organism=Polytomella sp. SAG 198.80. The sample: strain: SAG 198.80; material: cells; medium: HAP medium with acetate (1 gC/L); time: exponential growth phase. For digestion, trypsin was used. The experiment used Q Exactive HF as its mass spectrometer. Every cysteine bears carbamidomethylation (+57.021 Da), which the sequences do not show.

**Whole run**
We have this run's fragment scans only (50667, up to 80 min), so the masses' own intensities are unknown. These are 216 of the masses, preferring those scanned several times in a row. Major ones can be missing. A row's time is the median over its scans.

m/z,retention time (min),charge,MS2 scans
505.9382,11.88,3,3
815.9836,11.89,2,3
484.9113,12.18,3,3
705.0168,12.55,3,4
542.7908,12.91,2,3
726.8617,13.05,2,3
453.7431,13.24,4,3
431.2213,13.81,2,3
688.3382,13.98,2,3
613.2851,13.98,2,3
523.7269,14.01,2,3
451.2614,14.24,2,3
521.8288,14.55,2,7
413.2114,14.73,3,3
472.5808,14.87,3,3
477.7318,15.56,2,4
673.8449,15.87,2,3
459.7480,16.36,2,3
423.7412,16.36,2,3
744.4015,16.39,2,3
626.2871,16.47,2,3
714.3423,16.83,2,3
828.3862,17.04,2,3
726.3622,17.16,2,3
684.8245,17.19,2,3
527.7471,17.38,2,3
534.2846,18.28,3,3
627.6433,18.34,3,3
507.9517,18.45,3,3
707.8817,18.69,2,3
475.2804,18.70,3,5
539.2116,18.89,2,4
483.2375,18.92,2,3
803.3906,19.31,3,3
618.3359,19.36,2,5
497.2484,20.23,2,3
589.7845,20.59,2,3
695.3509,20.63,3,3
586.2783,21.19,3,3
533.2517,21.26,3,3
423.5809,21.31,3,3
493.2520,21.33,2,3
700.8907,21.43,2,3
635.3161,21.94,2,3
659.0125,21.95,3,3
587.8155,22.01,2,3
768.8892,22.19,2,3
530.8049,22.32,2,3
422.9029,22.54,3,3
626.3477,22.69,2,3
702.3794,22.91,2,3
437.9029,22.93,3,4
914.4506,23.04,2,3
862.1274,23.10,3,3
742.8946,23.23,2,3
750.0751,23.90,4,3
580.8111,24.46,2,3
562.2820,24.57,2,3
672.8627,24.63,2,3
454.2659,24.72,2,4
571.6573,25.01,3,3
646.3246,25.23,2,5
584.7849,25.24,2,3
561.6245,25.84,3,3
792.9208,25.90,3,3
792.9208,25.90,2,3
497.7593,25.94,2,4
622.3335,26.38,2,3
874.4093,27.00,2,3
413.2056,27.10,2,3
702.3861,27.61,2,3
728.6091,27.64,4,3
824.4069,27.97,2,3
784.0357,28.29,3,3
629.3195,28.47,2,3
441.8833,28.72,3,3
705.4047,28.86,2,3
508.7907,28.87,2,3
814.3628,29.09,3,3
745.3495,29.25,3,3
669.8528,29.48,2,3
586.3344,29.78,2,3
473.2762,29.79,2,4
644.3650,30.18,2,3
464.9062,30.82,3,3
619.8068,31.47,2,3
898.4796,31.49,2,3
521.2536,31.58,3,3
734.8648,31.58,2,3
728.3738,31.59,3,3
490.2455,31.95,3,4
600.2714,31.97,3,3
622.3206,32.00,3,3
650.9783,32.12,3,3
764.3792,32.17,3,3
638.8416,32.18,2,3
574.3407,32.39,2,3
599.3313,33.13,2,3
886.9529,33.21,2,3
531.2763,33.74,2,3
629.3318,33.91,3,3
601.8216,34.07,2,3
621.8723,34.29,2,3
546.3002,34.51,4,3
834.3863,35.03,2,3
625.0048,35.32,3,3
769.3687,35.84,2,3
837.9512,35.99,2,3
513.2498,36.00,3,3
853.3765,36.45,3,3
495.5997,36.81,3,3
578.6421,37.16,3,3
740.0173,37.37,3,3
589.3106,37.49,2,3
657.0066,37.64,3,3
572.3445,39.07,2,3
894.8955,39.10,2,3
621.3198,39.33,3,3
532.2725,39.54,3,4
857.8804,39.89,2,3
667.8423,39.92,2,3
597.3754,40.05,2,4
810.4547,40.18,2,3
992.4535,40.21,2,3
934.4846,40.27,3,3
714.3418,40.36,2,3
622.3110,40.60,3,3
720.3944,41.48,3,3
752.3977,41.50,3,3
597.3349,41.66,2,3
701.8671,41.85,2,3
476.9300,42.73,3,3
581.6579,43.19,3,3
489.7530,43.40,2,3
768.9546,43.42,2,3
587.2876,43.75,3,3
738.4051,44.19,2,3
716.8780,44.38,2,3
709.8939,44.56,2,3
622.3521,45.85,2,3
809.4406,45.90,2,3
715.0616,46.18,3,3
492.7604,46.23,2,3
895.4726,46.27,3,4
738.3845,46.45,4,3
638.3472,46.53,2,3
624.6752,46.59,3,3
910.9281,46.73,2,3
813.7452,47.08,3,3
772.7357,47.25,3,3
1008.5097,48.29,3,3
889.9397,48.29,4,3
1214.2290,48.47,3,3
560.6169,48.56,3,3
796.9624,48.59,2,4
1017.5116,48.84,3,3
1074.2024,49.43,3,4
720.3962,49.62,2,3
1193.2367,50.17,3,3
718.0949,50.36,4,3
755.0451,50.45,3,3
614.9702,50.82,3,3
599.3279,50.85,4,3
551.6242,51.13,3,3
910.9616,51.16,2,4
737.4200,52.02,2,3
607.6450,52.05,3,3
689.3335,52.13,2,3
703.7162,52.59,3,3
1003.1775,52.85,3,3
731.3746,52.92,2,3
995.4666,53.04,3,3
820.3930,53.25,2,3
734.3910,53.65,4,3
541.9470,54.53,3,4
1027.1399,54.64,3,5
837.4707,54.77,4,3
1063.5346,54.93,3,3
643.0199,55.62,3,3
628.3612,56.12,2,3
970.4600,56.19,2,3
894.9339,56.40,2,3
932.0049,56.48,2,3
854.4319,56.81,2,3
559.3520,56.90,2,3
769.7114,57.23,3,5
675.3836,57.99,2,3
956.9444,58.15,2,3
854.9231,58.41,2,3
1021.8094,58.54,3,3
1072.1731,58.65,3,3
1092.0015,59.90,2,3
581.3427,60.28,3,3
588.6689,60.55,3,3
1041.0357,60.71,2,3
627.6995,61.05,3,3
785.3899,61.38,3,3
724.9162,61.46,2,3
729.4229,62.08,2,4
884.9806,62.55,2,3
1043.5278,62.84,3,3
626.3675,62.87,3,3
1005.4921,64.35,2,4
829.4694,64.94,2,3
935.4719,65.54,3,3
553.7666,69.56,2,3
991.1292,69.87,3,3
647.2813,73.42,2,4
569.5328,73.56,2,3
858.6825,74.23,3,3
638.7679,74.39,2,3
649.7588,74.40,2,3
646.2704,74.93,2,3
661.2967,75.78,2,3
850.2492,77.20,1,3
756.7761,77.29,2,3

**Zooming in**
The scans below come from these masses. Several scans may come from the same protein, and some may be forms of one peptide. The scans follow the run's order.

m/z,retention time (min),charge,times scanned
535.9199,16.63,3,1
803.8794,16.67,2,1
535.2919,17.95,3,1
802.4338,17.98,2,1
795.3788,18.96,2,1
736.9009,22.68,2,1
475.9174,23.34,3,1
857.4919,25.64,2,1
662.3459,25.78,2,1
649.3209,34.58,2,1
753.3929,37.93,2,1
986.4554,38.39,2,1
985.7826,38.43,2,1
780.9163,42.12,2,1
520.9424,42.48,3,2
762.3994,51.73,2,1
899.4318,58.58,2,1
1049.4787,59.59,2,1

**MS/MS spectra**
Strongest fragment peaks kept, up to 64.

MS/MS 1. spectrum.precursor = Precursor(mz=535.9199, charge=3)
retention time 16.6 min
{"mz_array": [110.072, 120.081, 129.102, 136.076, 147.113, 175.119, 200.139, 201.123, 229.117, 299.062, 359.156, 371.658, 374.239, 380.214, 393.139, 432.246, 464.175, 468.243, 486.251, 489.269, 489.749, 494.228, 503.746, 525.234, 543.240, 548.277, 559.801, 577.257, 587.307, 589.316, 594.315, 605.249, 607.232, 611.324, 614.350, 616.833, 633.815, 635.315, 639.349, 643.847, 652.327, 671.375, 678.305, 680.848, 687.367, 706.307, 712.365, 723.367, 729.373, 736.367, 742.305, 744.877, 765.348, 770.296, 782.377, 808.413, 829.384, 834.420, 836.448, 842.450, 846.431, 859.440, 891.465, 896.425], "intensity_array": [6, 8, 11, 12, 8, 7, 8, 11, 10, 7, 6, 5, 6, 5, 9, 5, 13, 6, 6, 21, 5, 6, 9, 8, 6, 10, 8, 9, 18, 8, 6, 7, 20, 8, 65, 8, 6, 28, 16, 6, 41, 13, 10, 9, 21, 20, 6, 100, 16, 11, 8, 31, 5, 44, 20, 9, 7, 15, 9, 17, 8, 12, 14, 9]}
First choice: M(ox)TDKDYIAYDNIK
Confidence: 0.99
Protein: NADH:ubiquinone oxidoreductase 30kDa subunit domain-containing protein (PPAR00522_LOCUS17998, A0A7S0VFV2, Polytomella parva)
Identified fragments: y1-H2O+ (129.102), immonium Y (136.076), y1+ (147.113), DKD internal (359.156), y3+ (374.239), YDN internal (393.139), AYDN internal (464.175), y4+ (489.269), b5-CH4SO+ (543.240), b5+ (607.232), y5+ (652.327), b6-CH4SO+ (706.307), y6+ (723.367), a6+ (742.305), b6+ (770.296), y7+ (836.448)

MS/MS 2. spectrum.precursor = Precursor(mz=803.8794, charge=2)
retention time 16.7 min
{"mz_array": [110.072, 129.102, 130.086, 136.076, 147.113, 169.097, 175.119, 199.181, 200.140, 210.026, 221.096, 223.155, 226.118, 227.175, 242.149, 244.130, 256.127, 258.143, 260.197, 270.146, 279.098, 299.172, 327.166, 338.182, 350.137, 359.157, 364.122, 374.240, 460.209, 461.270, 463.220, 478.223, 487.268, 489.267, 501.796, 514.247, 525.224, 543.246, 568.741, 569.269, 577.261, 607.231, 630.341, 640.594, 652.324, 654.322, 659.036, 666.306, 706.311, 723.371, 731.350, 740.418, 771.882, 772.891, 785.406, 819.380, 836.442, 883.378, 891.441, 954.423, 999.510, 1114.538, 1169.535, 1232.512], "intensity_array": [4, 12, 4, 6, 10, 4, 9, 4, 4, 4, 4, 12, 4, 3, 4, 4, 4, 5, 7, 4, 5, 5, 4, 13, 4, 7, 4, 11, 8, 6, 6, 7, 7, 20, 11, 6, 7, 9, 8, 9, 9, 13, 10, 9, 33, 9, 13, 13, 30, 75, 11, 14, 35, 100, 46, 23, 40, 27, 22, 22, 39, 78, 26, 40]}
First choice: M(ox)TDKDYIAYDNIK selected as M+1
Confidence: 0.99
Protein: NADH:ubiquinone oxidoreductase 30kDa subunit domain-containing protein (PPAR00522_LOCUS17998, A0A7S0VFV2, Polytomella parva)
Identified fragments: y1-H2O+ (129.102), y1-NH3+ (130.086), immonium Y (136.076), y1+ (147.113), a2+ (221.096), DK internal (244.130), y2+ (260.197), DY internal (279.098), AYD internal (350.137), DKD internal (359.157), b3+ (364.122), y3+ (374.240), DYIA internal (463.220), y4+ (489.267), b5+ (607.231), y5+ (652.324), y6+ (723.371), y7+ (836.442), b7+ (883.378), b8+ (954.423), y8+ (999.510), y9+ (1114.538), b10+ (1232.512)

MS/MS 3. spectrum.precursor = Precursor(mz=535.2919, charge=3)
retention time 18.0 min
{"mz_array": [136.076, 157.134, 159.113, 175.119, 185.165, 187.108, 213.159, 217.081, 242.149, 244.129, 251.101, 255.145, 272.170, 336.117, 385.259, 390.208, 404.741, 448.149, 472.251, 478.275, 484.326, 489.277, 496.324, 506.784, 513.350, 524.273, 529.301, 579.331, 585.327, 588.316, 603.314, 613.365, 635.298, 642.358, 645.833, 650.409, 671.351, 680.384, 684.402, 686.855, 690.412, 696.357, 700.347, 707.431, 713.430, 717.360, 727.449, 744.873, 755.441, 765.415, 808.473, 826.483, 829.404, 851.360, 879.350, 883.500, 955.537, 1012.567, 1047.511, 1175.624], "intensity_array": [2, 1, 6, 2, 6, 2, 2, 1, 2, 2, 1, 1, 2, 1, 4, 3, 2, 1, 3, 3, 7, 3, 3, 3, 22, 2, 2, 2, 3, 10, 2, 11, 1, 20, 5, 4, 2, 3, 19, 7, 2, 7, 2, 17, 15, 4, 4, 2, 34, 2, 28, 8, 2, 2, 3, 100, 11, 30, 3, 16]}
First choice: VLTDYGFTGHPLRK
Confidence: 0.99
Protein: NADH:ubiquinone oxidoreductase 30kDa subunit domain-containing protein (PPAR00522_LOCUS17998, A0A7S0VFV2, Polytomella parva)
Identified fragments: immonium Y (136.076), a2+ (185.165), b2+ (213.159), DYG internal (336.117), y7++ (404.741), y8++ (478.275), y4-NH3+ (496.324), y9++ (506.784), y4+ (513.350), y10++ (588.316), y11++ (645.833), y5+ (650.409), y6-NH3+ (690.412), y12++ (696.357), y6+ (707.431), y7+ (808.473), y8+ (955.537), y9+ (1012.567), y10+ (1175.624)

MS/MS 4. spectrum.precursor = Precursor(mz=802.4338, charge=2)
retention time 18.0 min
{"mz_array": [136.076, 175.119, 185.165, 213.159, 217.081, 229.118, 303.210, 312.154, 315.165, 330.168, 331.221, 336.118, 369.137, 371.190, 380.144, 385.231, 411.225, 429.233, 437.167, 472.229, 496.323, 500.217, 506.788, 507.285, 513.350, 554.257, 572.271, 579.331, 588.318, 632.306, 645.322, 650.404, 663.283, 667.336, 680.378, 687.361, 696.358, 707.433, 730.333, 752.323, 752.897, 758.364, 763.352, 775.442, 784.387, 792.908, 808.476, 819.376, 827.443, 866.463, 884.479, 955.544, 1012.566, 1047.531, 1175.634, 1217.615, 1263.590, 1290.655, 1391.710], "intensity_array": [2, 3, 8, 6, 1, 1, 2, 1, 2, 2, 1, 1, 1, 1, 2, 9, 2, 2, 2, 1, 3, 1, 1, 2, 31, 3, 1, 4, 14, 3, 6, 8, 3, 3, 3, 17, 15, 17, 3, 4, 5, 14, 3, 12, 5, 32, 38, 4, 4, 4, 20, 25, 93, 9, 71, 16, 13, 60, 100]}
Same neutral mass as scan 3, at another charge and at about the same time. Shared peaks include that scan's y6+, y7+, y8+, y9+, y9++, y10+, y10++ and y12++.
First choice: VLTDYGFTGHPLRK
Confidence: 0.99
Protein: NADH:ubiquinone oxidoreductase 30kDa subunit domain-containing protein (PPAR00522_LOCUS17998, A0A7S0VFV2, Polytomella parva)
Identified fragments: immonium Y (136.076), a2+ (185.165), b2+ (213.159), TD internal (217.081), y2+ (303.210), LTD-H2O internal (312.154), LTD internal (330.168), DYG internal (336.118), TDY internal (380.144), b4-H2O+ (411.225), b4+ (429.233), TDYG internal (437.167), y4-NH3+ (496.323), y9++ (506.788), y4+ (513.350), y10++ (588.318), y5+ (650.404), y12++ (696.358), y6+ (707.433), y13++ (752.897), y7+ (808.476), y8+ (955.544), y9+ (1012.566), y10+ (1175.634), y11+ (1290.655), y12+ (1391.710)

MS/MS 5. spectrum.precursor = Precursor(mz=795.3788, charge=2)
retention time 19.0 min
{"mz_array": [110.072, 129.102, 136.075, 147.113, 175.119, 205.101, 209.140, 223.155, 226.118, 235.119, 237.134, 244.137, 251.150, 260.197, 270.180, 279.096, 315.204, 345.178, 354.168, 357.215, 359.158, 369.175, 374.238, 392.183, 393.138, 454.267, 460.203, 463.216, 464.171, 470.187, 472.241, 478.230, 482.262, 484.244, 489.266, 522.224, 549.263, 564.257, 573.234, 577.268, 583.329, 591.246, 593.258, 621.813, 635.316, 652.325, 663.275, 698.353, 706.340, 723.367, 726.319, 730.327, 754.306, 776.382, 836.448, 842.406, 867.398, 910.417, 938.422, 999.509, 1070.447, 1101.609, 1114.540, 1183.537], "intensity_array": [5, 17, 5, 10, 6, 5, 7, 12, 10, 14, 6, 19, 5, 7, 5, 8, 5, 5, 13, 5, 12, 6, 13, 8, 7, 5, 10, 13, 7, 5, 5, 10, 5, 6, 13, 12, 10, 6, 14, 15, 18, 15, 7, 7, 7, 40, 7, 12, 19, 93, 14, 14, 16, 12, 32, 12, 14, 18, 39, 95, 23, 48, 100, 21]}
Relative to scan 1, the neutral mass is about 15.99 Da lighter. Recurring here: that scan's y1+, y3+, y4+, y5+, y6+ and y7+. Shifted by that mass: that scan's b5+ to 591.246, b6+ to 754.306.
First choice: MTDKDYIAYDNIK
Confidence: 0.99
Protein: NADH:ubiquinone oxidoreductase 30kDa subunit domain-containing protein (PPAR00522_LOCUS17998, A0A7S0VFV2, Polytomella parva)
Identified fragments: y1-H2O+ (129.102), immonium Y (136.075), y1+ (147.113), a2+ (205.101), y2+ (260.197), DY internal (279.096), TDK internal (345.178), y3-NH3+ (357.215), DKD internal (359.158), y3+ (374.238), DYI internal (392.183), YDN internal (393.138), TDKD internal (460.203), DYIA internal (463.216), y4-NH3+ (472.241), y4+ (489.266), y9-NH3++ (549.263), b5-H2O+ (573.234), b5+ (591.246), y10++ (621.813), y5+ (652.325), y6-NH3+ (706.340), y6+ (723.367), b6+ (754.306), y7+ (836.448), b7+ (867.398), b8+ (938.422), y8+ (999.509), y9+ (1114.540)

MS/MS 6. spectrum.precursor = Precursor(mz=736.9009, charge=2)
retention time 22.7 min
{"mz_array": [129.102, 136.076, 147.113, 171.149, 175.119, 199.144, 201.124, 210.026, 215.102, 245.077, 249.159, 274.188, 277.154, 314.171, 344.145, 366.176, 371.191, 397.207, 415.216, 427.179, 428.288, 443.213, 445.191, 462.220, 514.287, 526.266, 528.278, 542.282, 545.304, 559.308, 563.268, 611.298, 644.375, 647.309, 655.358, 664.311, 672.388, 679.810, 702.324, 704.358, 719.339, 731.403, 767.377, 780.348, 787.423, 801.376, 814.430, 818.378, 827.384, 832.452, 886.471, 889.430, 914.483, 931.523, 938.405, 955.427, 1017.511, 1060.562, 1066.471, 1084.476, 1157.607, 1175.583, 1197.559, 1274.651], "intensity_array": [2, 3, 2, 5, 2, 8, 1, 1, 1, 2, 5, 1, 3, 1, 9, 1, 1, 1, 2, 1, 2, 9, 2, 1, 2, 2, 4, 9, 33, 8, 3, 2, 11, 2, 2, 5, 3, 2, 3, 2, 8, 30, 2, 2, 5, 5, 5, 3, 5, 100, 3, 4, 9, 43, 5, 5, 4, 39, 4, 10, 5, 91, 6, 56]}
First choice: VVVDEVTSVPSVSR
Confidence: 0.99
Protein: NADH:ubiquinone oxidoreductase 30kDa subunit domain-containing protein (PPAR00522_LOCUS17998, A0A7S0VFV2, Polytomella parva)
Identified fragments: a2+ (171.149), y1+ (175.119), b2+ (199.144), VT internal (201.124), VD internal (215.102), DE internal (245.077), VVD internal (314.171), VDE internal (344.145), SVPS internal (371.191), VVDE internal (443.213), DEVT internal (445.191), a5+ (514.287), y5-NH3+ (528.278), b5+ (542.282), y5+ (545.304), y6+ (644.375), y7+ (731.403), y8+ (832.452), y9+ (931.523), y10+ (1060.562), y11+ (1175.583), y12+ (1274.651)

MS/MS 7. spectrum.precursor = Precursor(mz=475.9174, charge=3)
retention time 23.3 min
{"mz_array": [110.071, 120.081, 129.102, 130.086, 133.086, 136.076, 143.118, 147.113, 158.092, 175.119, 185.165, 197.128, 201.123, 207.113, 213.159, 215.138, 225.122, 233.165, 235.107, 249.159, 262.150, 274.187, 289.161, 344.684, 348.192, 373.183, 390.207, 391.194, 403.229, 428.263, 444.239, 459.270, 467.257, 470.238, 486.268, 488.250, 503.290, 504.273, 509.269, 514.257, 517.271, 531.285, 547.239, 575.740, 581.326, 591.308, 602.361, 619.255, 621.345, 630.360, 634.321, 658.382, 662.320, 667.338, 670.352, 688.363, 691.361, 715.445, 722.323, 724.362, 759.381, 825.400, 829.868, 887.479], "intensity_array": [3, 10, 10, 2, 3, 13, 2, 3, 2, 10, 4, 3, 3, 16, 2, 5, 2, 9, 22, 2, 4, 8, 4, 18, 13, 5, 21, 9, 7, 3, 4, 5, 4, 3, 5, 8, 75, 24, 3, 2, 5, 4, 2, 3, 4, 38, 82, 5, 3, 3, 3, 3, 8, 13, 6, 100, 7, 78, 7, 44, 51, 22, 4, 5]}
First choice: KDFPLTGYTEVR
Confidence: 0.99
Protein: NADH:ubiquinone oxidoreductase 30kDa subunit domain-containing protein (PPAR00522_LOCUS17998, A0A7S0VFV2, Polytomella parva)
Identified fragments: immonium F (120.081), immonium Y (136.076), y1-NH3+ (158.092), y1+ (175.119), y2+ (274.187), b3-H2O+ (373.183), b3+ (391.194), y3+ (403.229), prec-NH3+++ (470.238), y4-H2O+ (486.268), b4+ (488.250), y4+ (504.273), y9-H2O++ (509.269), y5+ (667.338), y6+ (724.362), y7+ (825.400)

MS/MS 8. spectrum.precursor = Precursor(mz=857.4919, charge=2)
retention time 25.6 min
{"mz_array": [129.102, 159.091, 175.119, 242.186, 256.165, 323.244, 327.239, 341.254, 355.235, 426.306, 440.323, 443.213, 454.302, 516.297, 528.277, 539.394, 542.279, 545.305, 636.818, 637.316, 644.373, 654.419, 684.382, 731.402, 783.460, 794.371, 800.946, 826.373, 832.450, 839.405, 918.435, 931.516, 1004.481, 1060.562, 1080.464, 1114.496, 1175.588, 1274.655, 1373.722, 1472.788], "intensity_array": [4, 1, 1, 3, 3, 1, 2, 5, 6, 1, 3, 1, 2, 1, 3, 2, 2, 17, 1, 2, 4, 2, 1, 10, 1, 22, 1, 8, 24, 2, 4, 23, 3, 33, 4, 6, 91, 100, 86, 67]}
Compared with scan 6, the neutral mass is about 241.18 Da heavier. Shared peaks include that scan's y5+, y6+, y7+, y8+, y9+, y10+, y11+ and y12+. Shifted by that mass: that scan's b2+ to 440.323 (b4+ here), b5+ to 783.460 (b7+ here).
First choice: IKVVVDEVTSVPSVSR
Confidence: 0.99
Protein: NADH:ubiquinone oxidoreductase 30kDa subunit domain-containing protein (PPAR00522_LOCUS17998, A0A7S0VFV2, Polytomella parva)
Identified fragments: y1+ (175.119), b2+ (242.186), b3-H2O+ (323.244), KVV internal (327.239), b3+ (341.254), KVVV internal (426.306), b4+ (440.323), VVDE internal (443.213), y5-NH3+ (528.277), b5+ (539.394), y5+ (545.305), y6+ (644.373), b6+ (654.419), y7+ (731.402), b7+ (783.460), y15++ (800.946), y8+ (832.450), y9+ (931.516), y10+ (1060.562), y11+ (1175.588), y12+ (1274.655), y13+ (1373.722), y14+ (1472.788)

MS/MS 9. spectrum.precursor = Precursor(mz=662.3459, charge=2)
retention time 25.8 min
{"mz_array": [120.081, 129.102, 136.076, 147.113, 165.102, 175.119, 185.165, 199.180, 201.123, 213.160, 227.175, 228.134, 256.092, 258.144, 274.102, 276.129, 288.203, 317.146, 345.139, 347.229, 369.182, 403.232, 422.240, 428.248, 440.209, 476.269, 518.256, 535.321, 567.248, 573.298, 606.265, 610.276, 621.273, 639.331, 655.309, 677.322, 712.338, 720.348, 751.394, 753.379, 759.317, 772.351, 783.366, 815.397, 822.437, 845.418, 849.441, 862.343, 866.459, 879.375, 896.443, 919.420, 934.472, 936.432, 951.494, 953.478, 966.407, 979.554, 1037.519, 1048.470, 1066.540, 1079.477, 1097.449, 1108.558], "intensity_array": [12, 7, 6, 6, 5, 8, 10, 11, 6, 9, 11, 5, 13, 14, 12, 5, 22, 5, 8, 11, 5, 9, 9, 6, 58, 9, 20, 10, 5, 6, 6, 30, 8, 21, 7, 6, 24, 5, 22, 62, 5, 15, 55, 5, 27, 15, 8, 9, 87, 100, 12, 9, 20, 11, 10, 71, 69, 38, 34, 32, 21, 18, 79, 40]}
First choice: GTDALLNYETVK
Confidence: 0.99
Protein: ABC transmembrane type-1 domain-containing protein (PPAR00522_LOCUS13457, A0A7S0YG94, Polytomella parva)
Identified fragments: y1-H2O+ (129.102), immonium Y (136.076), y1+ (147.113), b3-H2O+ (256.092), b3+ (274.102), a4+ (317.146), b4+ (345.139), y3+ (347.229), b5-H2O+ (440.209), y4+ (476.269), y5+ (639.331), y6+ (753.379), y7-NH3+ (849.441), y7+ (866.459), y8+ (979.554)
Likely also present: LLMSPGDQCFR, charge 2, m/z 662.31; its peaks: y1+ (175.119), b2+ (227.175), y4+ (610.276), y7+ (879.375), y8+ (966.407), y9+ (1097.449)

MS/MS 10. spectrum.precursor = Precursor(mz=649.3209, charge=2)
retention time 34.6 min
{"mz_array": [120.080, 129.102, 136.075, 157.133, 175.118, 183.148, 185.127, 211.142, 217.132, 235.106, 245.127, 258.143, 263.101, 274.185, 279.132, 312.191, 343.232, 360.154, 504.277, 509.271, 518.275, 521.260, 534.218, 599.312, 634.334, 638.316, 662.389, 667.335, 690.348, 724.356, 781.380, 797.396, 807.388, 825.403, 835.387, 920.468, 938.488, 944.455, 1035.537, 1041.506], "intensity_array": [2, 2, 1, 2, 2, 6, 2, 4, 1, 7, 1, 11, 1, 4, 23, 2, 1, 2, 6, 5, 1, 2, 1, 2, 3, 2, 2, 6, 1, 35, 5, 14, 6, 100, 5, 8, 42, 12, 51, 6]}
Relative to scan 7, the neutral mass is about 128.10 Da lighter. The peaks in common include that scan's y1+, y2+, y4+, y5+, y6+ and y7+. Shifted by that mass: that scan's b4+ to 360.154 (b3+ here).
First choice: DFPLTGYTEVR
Confidence: 0.99
Protein: NADH:ubiquinone oxidoreductase 30kDa subunit domain-containing protein (PPAR00522_LOCUS17998, A0A7S0VFV2, Polytomella parva)
Identified fragments: immonium F (120.080), immonium Y (136.075), y1+ (175.118), PL-CO internal (183.148), PL internal (211.142), FP-CO internal (217.132), a2+ (235.106), FP internal (245.127), b2+ (263.101), y2+ (274.185), PLT internal (312.191), b3+ (360.154), y4+ (504.277), y9-H2O++ (509.271), y9++ (518.275), y5+ (667.335), y6+ (724.356), y7-H2O+ (807.388), y7+ (825.403), y8-H2O+ (920.468), y8+ (938.488), y9+ (1035.537)

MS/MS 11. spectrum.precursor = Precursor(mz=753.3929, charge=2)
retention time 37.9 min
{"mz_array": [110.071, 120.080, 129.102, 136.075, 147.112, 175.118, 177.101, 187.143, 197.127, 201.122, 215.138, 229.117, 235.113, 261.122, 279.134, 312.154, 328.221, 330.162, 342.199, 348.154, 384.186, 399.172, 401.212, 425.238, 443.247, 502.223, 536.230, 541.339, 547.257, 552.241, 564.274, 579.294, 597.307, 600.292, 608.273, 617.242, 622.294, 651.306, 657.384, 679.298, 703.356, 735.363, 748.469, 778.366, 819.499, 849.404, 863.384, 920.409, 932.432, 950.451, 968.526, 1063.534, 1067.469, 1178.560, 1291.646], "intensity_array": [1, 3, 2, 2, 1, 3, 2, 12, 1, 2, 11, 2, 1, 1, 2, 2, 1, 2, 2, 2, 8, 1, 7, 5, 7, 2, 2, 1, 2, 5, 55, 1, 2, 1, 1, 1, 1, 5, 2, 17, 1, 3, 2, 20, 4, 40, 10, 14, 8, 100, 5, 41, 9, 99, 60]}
First choice: TLIDITAVDYPER
Confidence: 0.99
Protein: NADH:ubiquinone oxidoreductase 30kDa subunit domain-containing protein (PPAR00522_LOCUS17998, A0A7S0VFV2, Polytomella parva)
Identified fragments: immonium Y (136.075), y1+ (175.118), a2+ (187.143), b2-H2O+ (197.127), ID-CO internal (201.122), b2+ (215.138), ID internal (229.117), YP internal (261.122), DIT-H2O internal (312.154), b3+ (328.221), DIT internal (330.162), LID internal (342.199), y3-NH3+ (384.186), y3+ (401.212), b4-H2O+ (425.238), b4+ (443.247), y4+ (564.274), y5+ (679.298), y6+ (778.366), y7+ (849.404), y8-H2O+ (932.432), y8+ (950.451), y9+ (1063.534), y10+ (1178.560), y11+ (1291.646)

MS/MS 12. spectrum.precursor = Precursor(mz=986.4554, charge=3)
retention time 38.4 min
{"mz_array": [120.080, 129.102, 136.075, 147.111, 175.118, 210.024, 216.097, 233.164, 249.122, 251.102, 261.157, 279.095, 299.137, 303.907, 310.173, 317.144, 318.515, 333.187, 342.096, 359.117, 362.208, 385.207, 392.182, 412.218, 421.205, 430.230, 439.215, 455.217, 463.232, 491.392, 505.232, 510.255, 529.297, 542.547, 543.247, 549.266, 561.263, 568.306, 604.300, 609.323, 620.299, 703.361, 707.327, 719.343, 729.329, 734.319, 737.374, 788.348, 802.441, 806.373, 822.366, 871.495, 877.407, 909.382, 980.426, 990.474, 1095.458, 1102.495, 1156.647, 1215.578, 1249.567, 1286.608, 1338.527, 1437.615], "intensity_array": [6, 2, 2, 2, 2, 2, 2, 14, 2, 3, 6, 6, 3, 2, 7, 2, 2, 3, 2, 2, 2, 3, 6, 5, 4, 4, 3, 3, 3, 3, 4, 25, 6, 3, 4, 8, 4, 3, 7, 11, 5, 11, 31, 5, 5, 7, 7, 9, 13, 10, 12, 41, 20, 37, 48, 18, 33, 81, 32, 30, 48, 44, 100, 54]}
First choice: IFTNEDYESHQFSAAIDSYQVAEYK selected as M+2
Confidence: 0.80
Runners-up: IFTN(deam)EDYESHQFSAAIDSYQVAEYK selected as M+1 0.05; none of these 0.15
A deamidated peptide is hard to tell from a heavier isotope of the unmodified one.
Protein: ABC transmembrane type-1 domain-containing protein (PPAR00522_LOCUS13457, A0A7S0YG94, Polytomella parva)
Identified fragments under the best match: immonium F (120.080), y1-H2O+ (129.102), immonium Y (136.075), y1+ (147.111), a2+ (233.164), b2+ (261.157), y2+ (310.173), NED internal (359.117), b3+ (362.208), y3-H2O+ (421.205), y3+ (439.215), y4+ (510.255), y5+ (609.323), y6+ (737.374), y9+ (1102.495), y10+ (1215.578), y11+ (1286.608)

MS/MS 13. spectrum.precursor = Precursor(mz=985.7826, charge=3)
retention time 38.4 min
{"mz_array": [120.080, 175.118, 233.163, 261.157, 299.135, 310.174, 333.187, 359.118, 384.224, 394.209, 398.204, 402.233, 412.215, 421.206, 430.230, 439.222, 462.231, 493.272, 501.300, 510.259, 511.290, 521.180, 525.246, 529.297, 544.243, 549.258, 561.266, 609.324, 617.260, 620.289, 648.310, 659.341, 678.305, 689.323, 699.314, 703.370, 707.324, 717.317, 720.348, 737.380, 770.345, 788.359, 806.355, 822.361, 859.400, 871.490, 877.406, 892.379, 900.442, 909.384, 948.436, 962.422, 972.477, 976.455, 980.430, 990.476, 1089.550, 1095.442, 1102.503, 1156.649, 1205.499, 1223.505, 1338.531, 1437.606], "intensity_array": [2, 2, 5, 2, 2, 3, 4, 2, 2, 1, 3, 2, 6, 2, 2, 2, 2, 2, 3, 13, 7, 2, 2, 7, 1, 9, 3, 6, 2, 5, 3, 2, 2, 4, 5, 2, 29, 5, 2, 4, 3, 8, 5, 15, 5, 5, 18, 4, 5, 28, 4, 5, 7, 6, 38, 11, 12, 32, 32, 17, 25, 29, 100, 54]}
First choice: IFTNEDYESHQFSAAIDSYQVAEYK
Confidence: 0.90
Protein: ABC transmembrane type-1 domain-containing protein (PPAR00522_LOCUS13457, A0A7S0YG94, Polytomella parva)
Identified fragments: immonium F (120.080), a2+ (233.163), b2+ (261.157), y2+ (310.174), y3-H2O+ (421.206), y3+ (439.222), y4+ (510.259), y5+ (609.324), y6-NH3+ (720.348), y6+ (737.380), y7+ (900.442), y17++ (972.477), y9+ (1102.503)

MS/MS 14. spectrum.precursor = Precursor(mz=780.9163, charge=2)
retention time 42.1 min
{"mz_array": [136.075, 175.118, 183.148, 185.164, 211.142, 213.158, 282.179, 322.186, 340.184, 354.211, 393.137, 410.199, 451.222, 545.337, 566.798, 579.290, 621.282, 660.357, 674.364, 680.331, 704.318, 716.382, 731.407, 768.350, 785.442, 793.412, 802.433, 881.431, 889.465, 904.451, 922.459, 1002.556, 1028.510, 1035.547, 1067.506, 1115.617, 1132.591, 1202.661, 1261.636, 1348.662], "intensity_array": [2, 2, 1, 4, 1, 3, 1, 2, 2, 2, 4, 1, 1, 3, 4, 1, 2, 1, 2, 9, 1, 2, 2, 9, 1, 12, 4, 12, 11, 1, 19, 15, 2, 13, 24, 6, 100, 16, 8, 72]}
First choice: VISEPLELTQEFR
Confidence: 0.99
Protein: NADH:ubiquinone oxidoreductase 30kDa subunit domain-containing protein (PPAR00522_LOCUS17998, A0A7S0VFV2, Polytomella parva)
Identified fragments: y1+ (175.118), PL-CO internal (183.148), a2+ (185.164), PL internal (211.142), b2+ (213.158), b3-H2O+ (282.179), y2+ (322.186), EPL internal (340.184), y3+ (451.222), y9++ (566.798), y4+ (579.290), y5+ (680.331), y6+ (793.412), y7-H2O+ (904.451), y7+ (922.459), y8+ (1035.547), y9+ (1132.591), y10+ (1261.636), y11+ (1348.662)
Likely also present: ASSISIISAADGSLIR, charge 2, m/z 780.93; its peaks: y5+ (545.337), y8+ (802.433), y9+ (889.465), y10+ (1002.556), y12+ (1202.661)

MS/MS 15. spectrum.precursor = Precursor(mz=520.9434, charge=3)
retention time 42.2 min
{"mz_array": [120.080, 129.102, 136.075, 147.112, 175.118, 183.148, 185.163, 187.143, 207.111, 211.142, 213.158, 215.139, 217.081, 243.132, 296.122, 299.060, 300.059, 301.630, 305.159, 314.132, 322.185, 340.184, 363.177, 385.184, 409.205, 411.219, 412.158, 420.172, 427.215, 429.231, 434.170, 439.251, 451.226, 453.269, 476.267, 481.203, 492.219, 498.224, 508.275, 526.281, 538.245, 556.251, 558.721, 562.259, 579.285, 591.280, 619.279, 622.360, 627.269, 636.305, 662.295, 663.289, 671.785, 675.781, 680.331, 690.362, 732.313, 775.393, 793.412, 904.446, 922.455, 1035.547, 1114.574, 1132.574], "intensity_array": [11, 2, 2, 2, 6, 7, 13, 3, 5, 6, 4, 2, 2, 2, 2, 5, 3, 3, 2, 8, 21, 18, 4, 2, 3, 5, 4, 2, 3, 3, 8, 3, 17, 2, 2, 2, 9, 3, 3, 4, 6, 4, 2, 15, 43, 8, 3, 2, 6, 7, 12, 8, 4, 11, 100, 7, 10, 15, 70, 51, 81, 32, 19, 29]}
Same neutral mass as scan 14, at another charge and at about the same time. Recurring here: scan 14's y1+, y2+, y3+, y4+, y5+, y6+, y7+ and y8+.
First choice: VISEPLELTQEFR
Confidence: 0.99
Protein: NADH:ubiquinone oxidoreductase 30kDa subunit domain-containing protein (PPAR00522_LOCUS17998, A0A7S0VFV2, Polytomella parva)
Identified fragments: immonium F (120.080), y1+ (175.118), PL-CO internal (183.148), a2+ (185.163), LT-CO internal (187.143), PL internal (211.142), b2+ (213.158), LT internal (215.139), SE internal (217.081), LE internal (243.132), SEP-H2O internal (296.122), y2-NH3+ (305.159), SEP internal (314.132), y2+ (322.185), EPL internal (340.184), b4-H2O+ (411.219), ISEP internal (427.215), b4+ (429.231), y3+ (451.226), PLEL internal (453.269), b5-H2O+ (508.275), b5+ (526.281), y4-NH3+ (562.259), y4+ (579.285), y5+ (680.331), y6+ (793.412), y7-H2O+ (904.446), y7+ (922.455), y8+ (1035.547), y9-H2O+ (1114.574)

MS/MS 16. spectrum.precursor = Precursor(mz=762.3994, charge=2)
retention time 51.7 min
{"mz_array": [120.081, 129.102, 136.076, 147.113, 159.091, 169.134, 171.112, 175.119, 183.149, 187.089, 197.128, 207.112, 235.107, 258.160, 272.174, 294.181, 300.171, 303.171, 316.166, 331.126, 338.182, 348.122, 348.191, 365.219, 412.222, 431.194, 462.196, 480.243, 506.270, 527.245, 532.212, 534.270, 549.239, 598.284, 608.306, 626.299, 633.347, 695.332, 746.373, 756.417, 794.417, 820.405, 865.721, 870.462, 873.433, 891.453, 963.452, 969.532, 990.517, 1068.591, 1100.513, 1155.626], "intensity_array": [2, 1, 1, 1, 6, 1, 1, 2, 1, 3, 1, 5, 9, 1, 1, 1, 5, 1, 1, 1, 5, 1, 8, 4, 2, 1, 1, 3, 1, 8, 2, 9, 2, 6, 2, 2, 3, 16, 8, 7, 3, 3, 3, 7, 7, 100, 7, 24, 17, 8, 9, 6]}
First choice: SFLWVPVSQDAFK
Confidence: 0.99
Protein: ABC transmembrane type-1 domain-containing protein (PPAR00522_LOCUS13457, A0A7S0YG94, Polytomella parva)
Identified fragments: immonium F (120.081), y1-H2O+ (129.102), y1+ (147.113), immonium W (159.091), VP-CO internal (169.134), VP internal (197.128), a2+ (207.112), b2+ (235.107), LW-CO internal (272.174), y2+ (294.181), LW internal (300.171), SQD internal (331.126), b3+ (348.191), y3+ (365.219), QDAF internal (462.196), y4+ (480.243), PVSQD internal (527.245), b4+ (534.270), PVSQDA internal (598.284), y5+ (608.306), b5+ (633.347), y6+ (695.332), y7+ (794.417), y8-H2O+ (873.433), y8+ (891.453), y9+ (990.517)

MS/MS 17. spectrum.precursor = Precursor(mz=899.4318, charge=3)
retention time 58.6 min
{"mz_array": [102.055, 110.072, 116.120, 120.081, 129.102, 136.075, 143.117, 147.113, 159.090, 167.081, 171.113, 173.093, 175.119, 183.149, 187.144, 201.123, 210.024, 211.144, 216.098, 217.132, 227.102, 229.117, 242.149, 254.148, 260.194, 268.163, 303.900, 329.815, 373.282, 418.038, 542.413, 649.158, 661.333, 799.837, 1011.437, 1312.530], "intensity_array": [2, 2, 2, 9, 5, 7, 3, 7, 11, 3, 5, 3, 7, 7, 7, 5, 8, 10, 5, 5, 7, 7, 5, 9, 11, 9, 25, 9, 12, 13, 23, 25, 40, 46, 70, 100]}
First choice: no confident match

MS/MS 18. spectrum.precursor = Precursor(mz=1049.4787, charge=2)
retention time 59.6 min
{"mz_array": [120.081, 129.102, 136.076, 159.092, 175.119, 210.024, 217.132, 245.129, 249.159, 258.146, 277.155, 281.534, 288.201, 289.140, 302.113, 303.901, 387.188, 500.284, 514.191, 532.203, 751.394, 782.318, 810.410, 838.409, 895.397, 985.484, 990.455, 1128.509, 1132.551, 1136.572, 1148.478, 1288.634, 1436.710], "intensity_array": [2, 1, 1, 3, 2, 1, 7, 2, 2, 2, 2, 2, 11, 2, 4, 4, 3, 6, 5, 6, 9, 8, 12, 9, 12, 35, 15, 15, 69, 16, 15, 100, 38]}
First choice: ETWDMFGVFFSNHPDLR
Confidence: 0.99
Protein: NADH:ubiquinone oxidoreductase 30kDa subunit domain-containing protein (PPAR00522_LOCUS17998, A0A7S0VFV2, Polytomella parva)
Identified fragments: immonium F (120.081), immonium W (159.092), y1+ (175.119), y2+ (288.201), WD internal (302.113), y4+ (500.284), b4-H2O+ (514.191), b4+ (532.203), y6+ (751.394), y7+ (838.409), y8+ (985.484), y9+ (1132.551), y11+ (1288.634)

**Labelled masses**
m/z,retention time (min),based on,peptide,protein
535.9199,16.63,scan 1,M(ox)TDKDYIAYDNIK,NADH:ubiquinone oxidoreductase 30kDa subunit domain-containing protein (A0A7S0VFV2)
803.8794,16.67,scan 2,M(ox)TDKDYIAYDNIK selected as M+1,NADH:ubiquinone oxidoreductase 30kDa subunit domain-containing protein (A0A7S0VFV2)
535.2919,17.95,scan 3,VLTDYGFTGHPLRK,NADH:ubiquinone oxidoreductase 30kDa subunit domain-containing protein (A0A7S0VFV2)
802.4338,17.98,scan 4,VLTDYGFTGHPLRK,NADH:ubiquinone oxidoreductase 30kDa subunit domain-containing protein (A0A7S0VFV2)
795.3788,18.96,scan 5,MTDKDYIAYDNIK,NADH:ubiquinone oxidoreductase 30kDa subunit domain-containing protein (A0A7S0VFV2)
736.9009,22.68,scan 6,VVVDEVTSVPSVSR,NADH:ubiquinone oxidoreductase 30kDa subunit domain-containing protein (A0A7S0VFV2)
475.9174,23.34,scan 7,KDFPLTGYTEVR,NADH:ubiquinone oxidoreductase 30kDa subunit domain-containing protein (A0A7S0VFV2)
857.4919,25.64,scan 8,IKVVVDEVTSVPSVSR,NADH:ubiquinone oxidoreductase 30kDa subunit domain-containing protein (A0A7S0VFV2)
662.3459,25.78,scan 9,GTDALLNYETVK,ABC transmembrane type-1 domain-containing protein (A0A7S0YG94)
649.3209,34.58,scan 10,DFPLTGYTEVR,NADH:ubiquinone oxidoreductase 30kDa subunit domain-containing protein (A0A7S0VFV2)
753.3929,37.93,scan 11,TLIDITAVDYPER,NADH:ubiquinone oxidoreductase 30kDa subunit domain-containing protein (A0A7S0VFV2)
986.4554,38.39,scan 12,IFTNEDYESHQFSAAIDSYQVAEYK selected as M+2 (uncertain),ABC transmembrane type-1 domain-containing protein (A0A7S0YG94)
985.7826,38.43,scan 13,IFTNEDYESHQFSAAIDSYQVAEYK,ABC transmembrane type-1 domain-containing protein (A0A7S0YG94)
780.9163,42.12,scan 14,VISEPLELTQEFR,NADH:ubiquinone oxidoreductase 30kDa subunit domain-containing protein (A0A7S0VFV2)
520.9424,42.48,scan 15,VISEPLELTQEFR,NADH:ubiquinone oxidoreductase 30kDa subunit domain-containing protein (A0A7S0VFV2)
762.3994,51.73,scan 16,SFLWVPVSQDAFK,ABC transmembrane type-1 domain-containing protein (A0A7S0YG94)
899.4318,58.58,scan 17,no label,-
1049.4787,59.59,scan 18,ETWDMFGVFFSNHPDLR,NADH:ubiquinone oxidoreductase 30kDa subunit domain-containing protein (A0A7S0VFV2)

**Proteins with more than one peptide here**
- Scans 1, 2, 3, 4, 5, 6, 7, 8, 10, 11, 14, 15 and 18: 9 peptides of NADH:ubiquinone oxidoreductase 30kDa subunit domain-containing protein (PPAR00522_LOCUS17998, A0A7S0VFV2, Polytomella parva). These scans cover residues 38-50, 112-124, 145-160, 171-187, 189-213 and 221-233 of its 246 residues.
- Scans 9, 12, 13 and 16: 3 peptides of ABC transmembrane type-1 domain-containing protein (PPAR00522_LOCUS13457, A0A7S0YG94, Polytomella parva). These scans cover residues 403-415 and 525-561 of its 698 residues.